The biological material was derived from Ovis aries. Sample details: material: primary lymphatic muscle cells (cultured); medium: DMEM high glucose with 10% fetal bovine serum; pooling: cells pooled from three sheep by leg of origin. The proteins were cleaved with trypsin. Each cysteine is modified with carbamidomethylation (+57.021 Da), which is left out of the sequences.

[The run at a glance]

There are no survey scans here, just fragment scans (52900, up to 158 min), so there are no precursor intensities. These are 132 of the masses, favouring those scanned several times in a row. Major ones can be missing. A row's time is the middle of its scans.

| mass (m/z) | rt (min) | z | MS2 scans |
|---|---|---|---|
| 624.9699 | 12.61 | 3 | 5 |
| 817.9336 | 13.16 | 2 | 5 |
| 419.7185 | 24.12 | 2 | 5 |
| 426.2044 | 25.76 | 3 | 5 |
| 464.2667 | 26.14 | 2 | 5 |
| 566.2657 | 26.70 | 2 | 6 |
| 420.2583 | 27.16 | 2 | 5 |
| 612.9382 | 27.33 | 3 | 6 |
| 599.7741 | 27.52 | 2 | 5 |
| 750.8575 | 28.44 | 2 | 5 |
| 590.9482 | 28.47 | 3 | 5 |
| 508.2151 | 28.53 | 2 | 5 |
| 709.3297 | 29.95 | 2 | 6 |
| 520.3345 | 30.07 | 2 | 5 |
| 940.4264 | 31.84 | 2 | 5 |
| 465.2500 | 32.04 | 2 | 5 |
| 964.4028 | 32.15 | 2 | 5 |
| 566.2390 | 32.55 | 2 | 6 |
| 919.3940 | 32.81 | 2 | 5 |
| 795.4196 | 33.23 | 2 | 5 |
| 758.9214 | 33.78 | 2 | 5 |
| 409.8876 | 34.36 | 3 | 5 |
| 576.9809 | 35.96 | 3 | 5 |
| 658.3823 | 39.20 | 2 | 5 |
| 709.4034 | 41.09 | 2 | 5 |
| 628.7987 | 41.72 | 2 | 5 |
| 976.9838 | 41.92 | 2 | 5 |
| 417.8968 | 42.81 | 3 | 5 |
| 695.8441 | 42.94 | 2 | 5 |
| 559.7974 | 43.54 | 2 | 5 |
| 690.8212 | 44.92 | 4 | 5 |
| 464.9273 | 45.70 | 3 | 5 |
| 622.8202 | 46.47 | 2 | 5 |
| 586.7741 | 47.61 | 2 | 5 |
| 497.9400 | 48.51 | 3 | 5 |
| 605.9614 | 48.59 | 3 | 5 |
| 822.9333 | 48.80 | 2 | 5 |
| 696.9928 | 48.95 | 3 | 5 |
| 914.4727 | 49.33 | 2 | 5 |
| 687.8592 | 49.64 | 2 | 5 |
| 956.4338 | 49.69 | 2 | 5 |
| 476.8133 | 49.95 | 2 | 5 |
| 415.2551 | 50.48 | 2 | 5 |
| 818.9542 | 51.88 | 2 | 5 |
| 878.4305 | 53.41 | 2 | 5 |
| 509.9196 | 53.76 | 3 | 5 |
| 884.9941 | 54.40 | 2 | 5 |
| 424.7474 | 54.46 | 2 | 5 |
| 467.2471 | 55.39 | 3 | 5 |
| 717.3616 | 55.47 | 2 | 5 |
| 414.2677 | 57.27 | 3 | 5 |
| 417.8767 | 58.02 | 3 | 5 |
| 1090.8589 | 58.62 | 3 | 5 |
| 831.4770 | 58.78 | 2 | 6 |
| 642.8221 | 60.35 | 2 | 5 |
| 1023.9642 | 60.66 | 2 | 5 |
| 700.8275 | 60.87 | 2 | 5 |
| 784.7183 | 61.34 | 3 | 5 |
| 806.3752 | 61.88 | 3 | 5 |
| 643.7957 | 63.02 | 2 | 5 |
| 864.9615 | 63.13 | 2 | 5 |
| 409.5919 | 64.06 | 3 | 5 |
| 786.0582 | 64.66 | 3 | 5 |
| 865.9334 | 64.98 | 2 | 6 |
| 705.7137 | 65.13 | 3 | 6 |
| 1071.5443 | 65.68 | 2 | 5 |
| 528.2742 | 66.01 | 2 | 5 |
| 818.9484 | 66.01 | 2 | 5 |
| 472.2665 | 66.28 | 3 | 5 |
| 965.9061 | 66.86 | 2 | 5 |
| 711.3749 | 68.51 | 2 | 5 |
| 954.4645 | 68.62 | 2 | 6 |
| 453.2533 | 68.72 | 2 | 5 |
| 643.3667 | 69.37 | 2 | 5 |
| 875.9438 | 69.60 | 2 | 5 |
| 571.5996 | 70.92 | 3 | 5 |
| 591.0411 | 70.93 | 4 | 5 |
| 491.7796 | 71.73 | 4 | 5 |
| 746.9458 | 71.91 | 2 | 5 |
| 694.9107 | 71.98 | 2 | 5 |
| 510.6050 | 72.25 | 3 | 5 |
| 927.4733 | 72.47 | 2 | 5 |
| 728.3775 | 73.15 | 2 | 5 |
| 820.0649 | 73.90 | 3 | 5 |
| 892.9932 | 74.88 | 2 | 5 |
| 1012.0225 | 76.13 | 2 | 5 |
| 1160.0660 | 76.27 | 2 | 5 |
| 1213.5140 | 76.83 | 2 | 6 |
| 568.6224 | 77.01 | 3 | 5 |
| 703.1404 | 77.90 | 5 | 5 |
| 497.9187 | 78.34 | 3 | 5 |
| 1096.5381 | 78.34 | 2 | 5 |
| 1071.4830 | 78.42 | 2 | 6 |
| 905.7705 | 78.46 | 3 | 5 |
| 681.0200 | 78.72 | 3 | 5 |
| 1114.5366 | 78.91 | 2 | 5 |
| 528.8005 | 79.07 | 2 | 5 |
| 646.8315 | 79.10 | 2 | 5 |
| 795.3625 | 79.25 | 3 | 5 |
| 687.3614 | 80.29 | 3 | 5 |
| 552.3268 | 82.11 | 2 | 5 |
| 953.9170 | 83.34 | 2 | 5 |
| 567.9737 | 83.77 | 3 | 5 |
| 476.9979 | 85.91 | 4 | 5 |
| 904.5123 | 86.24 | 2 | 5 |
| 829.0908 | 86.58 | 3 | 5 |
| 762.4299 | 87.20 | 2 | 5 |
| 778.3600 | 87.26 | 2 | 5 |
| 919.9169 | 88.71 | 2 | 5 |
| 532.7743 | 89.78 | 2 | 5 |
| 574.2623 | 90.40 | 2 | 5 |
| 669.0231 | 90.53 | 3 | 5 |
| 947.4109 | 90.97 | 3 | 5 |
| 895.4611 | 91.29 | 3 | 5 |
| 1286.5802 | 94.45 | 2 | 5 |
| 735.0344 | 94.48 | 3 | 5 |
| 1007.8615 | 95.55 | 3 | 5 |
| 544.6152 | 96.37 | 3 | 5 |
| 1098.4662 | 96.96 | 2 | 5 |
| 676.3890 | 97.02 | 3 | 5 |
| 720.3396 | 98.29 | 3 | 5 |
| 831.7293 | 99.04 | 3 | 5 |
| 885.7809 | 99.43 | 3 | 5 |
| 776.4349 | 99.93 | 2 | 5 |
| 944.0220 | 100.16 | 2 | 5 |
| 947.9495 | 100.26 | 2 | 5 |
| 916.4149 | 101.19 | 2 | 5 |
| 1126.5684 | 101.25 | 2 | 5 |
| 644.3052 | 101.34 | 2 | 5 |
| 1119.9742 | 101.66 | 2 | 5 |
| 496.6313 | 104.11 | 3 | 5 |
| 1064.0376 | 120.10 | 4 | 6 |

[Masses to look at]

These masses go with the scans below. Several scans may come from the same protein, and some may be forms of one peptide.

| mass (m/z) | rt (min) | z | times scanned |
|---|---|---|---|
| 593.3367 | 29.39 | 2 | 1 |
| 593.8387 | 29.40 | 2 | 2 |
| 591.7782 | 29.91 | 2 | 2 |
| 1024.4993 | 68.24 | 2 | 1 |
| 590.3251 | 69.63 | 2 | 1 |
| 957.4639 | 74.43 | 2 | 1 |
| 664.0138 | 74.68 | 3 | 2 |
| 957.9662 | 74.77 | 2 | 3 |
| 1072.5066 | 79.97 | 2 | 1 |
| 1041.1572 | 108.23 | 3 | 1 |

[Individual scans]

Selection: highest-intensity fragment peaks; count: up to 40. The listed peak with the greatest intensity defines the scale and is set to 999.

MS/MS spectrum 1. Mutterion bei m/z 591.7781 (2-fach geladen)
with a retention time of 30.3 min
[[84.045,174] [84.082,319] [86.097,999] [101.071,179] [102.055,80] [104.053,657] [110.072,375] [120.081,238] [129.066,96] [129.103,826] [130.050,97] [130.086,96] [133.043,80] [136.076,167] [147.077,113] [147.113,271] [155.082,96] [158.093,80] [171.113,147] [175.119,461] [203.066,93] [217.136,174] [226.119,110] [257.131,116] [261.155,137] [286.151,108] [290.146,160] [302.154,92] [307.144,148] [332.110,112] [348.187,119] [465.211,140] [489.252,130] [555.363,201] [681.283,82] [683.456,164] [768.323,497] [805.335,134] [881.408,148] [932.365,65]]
Peptide: LGMLSSEGTCK
Posterior probability: 0.99
Source protein: Fatty acid synthase (FASN, A0AC11CTH7)
Annotation: imm(E-H2O) (84.045), imm(K-NH3) (84.082), imm(L/I) (86.097), imm(E) (102.055), imm(M) (104.053), y1-H2O (129.103), y1-NH3 (130.086), imm(C(cam)) (133.043), y1 (147.113), b2 (171.113), b3 (302.154), y2 (307.144), y4 (465.211), y6 (681.283), y7 (768.323), y8 (881.408)

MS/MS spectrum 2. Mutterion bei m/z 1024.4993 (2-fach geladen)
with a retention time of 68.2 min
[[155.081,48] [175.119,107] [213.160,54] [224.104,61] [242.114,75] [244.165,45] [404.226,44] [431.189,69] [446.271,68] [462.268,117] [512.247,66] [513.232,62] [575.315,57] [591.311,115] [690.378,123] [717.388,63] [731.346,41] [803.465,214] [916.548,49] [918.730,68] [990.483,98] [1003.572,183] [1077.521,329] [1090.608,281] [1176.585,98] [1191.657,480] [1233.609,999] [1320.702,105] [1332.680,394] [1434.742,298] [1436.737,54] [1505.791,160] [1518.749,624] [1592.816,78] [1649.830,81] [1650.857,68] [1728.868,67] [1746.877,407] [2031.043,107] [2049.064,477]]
Peptide: GTNTGVWVGVSGSEAAEALSR
Posterior probability: 0.90
Source protein: Fatty acid synthase (FASN, A0AC11CTH7)
Annotation: y1 (175.119), b5 (431.189), y4 (446.271), b6-H2O (512.247), b6-NH3 (513.232), y5 (575.315), y7 (717.388), y10 (990.483), y11 (1077.521), y12 (1176.585), y13 (1233.609), y14 (1332.680), y15 (1518.749)

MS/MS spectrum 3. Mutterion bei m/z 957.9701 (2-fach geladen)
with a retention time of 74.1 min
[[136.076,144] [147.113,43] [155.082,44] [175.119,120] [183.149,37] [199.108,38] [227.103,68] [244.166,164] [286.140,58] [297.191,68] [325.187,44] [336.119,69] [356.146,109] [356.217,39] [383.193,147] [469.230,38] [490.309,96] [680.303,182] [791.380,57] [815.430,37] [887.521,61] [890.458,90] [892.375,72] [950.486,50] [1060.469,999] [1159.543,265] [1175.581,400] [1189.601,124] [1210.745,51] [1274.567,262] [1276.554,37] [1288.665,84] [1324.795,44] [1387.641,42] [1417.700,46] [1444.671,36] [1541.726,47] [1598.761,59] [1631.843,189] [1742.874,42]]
Peptide: VGDPEELN(deam)GIVQALCGSR
Posterior probability: 0.85
Source protein: Fatty acid synthase (FASN, A0AC11CTH7)
Annotation: y1 (175.119), y7 (791.380), y8 (890.458), y11 (1175.581), y12 (1288.665), y13 (1417.700)

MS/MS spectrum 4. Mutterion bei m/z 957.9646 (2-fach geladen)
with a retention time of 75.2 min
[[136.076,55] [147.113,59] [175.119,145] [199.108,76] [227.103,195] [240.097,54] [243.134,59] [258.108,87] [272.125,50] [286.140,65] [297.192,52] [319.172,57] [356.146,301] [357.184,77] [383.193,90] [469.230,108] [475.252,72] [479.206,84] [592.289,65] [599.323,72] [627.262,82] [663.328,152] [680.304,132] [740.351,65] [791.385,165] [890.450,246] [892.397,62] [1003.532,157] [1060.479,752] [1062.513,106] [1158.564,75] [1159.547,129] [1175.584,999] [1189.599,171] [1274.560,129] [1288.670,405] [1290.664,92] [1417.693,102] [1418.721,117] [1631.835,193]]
Same precursor as scan 3. Recurring here: scan 3's y1, y7, y8, y11, y12 and y13.
Peptide: VGDPEELN(deam)GIVQALCGSR
Posterior probability: 0.90
Source protein: Fatty acid synthase (FASN, A0AC11CTH7)
Annotation: y1 (175.119), internal PE-CO (199.108), internal PE (227.103), internal EL (243.134), b3 (272.125), internal LN(deam)G (286.140), y3 (319.172), internal PEE (356.146), internal PEEL (469.230), y4 (479.206), y5 (592.289), b6 (627.262), y6 (663.328), b7 (740.351), y7 (791.385), y8 (890.450), y9 (1003.532), y11-NH3 (1158.564), y11 (1175.584), y12 (1288.670), y13 (1417.693), b14-H2O (1418.721)

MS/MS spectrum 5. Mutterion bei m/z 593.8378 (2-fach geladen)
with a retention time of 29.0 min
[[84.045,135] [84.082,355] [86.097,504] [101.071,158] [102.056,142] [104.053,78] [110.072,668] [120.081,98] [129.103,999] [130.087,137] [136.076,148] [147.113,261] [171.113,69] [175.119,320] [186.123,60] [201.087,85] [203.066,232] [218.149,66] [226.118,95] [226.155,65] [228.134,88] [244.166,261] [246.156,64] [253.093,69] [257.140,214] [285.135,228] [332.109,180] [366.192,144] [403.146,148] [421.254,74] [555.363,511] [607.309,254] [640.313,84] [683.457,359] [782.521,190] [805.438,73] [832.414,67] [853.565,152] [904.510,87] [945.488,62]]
Peptide: SDEAVKPLGLR as its M+2 isotope
Posterior probability: 0.99
Source protein: Fatty acid synthase (FASN, A0AC11CTH7)
Annotation: imm(E-H2O) (84.045), imm(K-NH3) (84.082), imm(L/I) (86.097), imm(E) (102.056), y1 (175.119), b2 (203.066), b3 (332.109), b4 (403.146), y5 (555.363), y6 (683.457), y7 (782.521), y8 (853.565)

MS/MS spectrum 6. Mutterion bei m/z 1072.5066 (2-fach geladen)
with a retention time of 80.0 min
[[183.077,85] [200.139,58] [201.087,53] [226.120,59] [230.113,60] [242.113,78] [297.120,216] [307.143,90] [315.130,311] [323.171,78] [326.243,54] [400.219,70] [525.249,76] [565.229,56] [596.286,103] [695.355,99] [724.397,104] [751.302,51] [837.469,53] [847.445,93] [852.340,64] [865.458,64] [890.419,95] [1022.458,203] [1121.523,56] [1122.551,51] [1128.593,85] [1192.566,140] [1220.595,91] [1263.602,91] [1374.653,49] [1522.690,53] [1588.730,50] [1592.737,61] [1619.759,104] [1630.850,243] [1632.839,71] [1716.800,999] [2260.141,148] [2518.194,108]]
Peptide: EANIPPGAMAAVGLTWEECK
Posterior probability: 0.99
Source protein: Fatty acid synthase (FASN, A0AC11CTH7)
Annotation: b2-H2O (183.077), b2 (201.087), internal PGA (226.120), b3-H2O (297.120), y2 (307.143), b3 (315.130), internal PPGA (323.171), internal PPGAMA (525.249), y4 (565.229), y5 (751.302), y6 (852.340), y8 (1022.458), y9 (1121.523), b12 (1122.551), y10 (1192.566), y11 (1263.602), y14 (1522.690), y15 (1619.759), y16 (1716.800)

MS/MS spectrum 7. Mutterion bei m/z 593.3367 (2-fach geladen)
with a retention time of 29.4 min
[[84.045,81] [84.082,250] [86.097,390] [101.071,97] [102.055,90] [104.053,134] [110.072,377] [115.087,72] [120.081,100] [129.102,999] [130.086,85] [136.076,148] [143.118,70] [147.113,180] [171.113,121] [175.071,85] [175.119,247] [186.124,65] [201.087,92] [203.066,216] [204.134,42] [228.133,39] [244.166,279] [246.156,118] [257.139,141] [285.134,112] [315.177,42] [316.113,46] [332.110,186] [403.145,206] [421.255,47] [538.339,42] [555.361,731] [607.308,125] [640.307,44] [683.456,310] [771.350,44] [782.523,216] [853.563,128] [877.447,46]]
Peptide: SDEAVKPLGLR as its M+1 isotope
Posterior probability: 0.99
Source protein: Fatty acid synthase (FASN, A0AC11CTH7)
Annotation: imm(E-H2O) (84.045), imm(K-NH3) (84.082), imm(L/I) (86.097), imm(E) (102.055), internal AV-CO (143.118), internal AV (171.113), a2 (175.071), y1 (175.119), internal EA (201.087), b2 (203.066), internal DEA (316.113), b3 (332.110), b4 (403.145), y5-NH3 (538.339), y5 (555.361), y6 (683.456), y7 (782.523), y8 (853.563)

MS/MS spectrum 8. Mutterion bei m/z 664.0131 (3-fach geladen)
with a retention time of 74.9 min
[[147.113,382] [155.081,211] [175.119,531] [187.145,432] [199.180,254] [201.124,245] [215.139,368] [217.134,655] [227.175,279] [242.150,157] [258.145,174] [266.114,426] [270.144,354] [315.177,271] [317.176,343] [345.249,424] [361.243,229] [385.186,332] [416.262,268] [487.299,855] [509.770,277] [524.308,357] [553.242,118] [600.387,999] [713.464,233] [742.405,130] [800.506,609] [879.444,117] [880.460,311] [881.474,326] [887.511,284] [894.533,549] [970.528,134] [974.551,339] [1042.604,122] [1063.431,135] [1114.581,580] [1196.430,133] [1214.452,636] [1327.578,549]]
Peptide: GPSITLDTACSSSLLALQR
Posterior probability: 0.90
Source protein: Fatty acid synthase (FASN, A0AC11CTH7)
Annotation: b2 (155.081), y1 (175.119), y3 (416.262), y4 (487.299), y5 (600.387), y6 (713.464), y7 (800.506), y9 (974.551)

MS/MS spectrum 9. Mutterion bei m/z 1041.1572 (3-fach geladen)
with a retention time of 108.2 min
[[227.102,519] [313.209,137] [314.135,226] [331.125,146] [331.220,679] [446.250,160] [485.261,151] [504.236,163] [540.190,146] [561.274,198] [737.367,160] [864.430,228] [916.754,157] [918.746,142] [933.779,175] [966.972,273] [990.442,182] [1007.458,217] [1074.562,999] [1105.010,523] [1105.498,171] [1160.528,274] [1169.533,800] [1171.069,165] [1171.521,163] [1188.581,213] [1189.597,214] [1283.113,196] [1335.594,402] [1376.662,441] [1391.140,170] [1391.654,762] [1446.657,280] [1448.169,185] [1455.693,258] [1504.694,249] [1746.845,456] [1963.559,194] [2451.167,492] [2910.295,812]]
Peptide: LPESENLEEFWANLIGGVDMVTDDDRR as its M+1 isotope
Posterior probability: 0.98
Source protein: Fatty acid synthase (FASN, A0AC11CTH7)
Annotation: internal PE (227.102), y2-H2O (313.209), internal PES (314.135), internal SEN (331.125), y2 (331.220), y3 (446.250), y8^2 (504.236), y4 (561.274), y17^2 (966.972), y8-NH3 (990.442), y8 (1007.458), y19^2 (1105.010), y20-H2O^2 (1160.528), y20^2 (1169.533), b10-NH3 (1171.521), y22^2 (1283.113), y12 (1335.594), y24^2 (1391.140), y25-H2O^2 (1446.657), y16 (1746.845), y21 (2451.167), y25 (2910.295)

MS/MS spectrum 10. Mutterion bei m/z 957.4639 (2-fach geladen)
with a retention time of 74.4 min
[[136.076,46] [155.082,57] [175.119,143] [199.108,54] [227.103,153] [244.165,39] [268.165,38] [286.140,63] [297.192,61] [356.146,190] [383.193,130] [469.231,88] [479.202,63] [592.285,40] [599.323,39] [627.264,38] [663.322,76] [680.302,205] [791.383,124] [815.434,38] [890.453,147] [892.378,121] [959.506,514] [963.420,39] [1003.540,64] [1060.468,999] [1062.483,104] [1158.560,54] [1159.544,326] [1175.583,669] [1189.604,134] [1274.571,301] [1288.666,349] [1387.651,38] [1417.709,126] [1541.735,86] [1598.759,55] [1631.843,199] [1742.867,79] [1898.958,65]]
Against scan 4, the neutral mass is about 1.00 Da lighter. Recurring here: that scan's b6, y1, y4, y5, y6, y7, y8 and y9.
Peptide: VGDPEELNGIVQALCGSR
Posterior probability: 0.90
Source protein: Fatty acid synthase (FASN, A0AC11CTH7)
Annotation: y1 (175.119), y4 (479.202), y5 (592.285), b6 (627.264), y6 (663.322), y7 (791.383), y8 (890.453), y9 (1003.540), b14-H2O (1417.709)

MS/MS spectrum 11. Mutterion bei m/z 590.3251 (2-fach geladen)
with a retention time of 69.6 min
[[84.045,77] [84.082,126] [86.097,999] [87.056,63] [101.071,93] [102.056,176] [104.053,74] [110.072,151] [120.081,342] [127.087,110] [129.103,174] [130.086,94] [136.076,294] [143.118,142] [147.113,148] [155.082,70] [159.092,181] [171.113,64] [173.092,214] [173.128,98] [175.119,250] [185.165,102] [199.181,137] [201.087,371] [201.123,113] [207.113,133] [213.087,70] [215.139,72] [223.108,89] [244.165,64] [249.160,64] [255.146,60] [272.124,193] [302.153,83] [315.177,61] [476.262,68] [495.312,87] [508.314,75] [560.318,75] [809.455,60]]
Peptide: AEAVMAVFLTK
Posterior probability: 0.99
Source protein: Fatty acid synthase (FASN, A0AC11CTH7)
Annotation: imm(E-H2O) (84.045), imm(K-NH3) (84.082), imm(L/I) (86.097), imm(E) (102.056), imm(M) (104.053), imm(F) (120.081), y1-H2O (129.103), y1-NH3 (130.086), internal AV-CO (143.118), y1 (147.113), internal AV (171.113), a2 (173.092), b2 (201.087), internal LT (215.139), b3 (272.124), internal AVM (302.153), y4 (508.314), y7 (809.455)

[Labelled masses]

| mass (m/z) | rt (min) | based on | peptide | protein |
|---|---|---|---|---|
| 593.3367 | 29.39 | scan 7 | SDEAVKPLGLR as its M+1 isotope | FASN |
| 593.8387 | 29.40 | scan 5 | SDEAVKPLGLR as its M+2 isotope | FASN |
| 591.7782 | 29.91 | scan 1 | LGMLSSEGTCK | FASN |
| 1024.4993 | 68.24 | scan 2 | GTNTGVWVGVSGSEAAEALSR | FASN |
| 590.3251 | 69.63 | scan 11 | AEAVMAVFLTK | FASN |
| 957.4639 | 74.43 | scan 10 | VGDPEELNGIVQALCGSR | FASN |
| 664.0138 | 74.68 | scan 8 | GPSITLDTACSSSLLALQR | FASN |
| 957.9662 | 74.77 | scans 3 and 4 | VGDPEELN(deam)GIVQALCGSR | FASN |
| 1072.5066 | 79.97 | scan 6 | EANIPPGAMAAVGLTWEECK | FASN |
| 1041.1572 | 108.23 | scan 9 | LPESENLEEFWANLIGGVDMVTDDDRR as its M+1 isotope | FASN |

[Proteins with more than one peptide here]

- Scans 1, 2, 3, 4, 5, 6, 7, 8, 9, 10 and 11: 8 peptides of Fatty acid synthase (FASN, A0AC11CTH7). These scans cover residues 23-49, 112-132, 162-180, 213-223, 235-245, 309-326, 533-543 and 621-640 of its 2524 residues.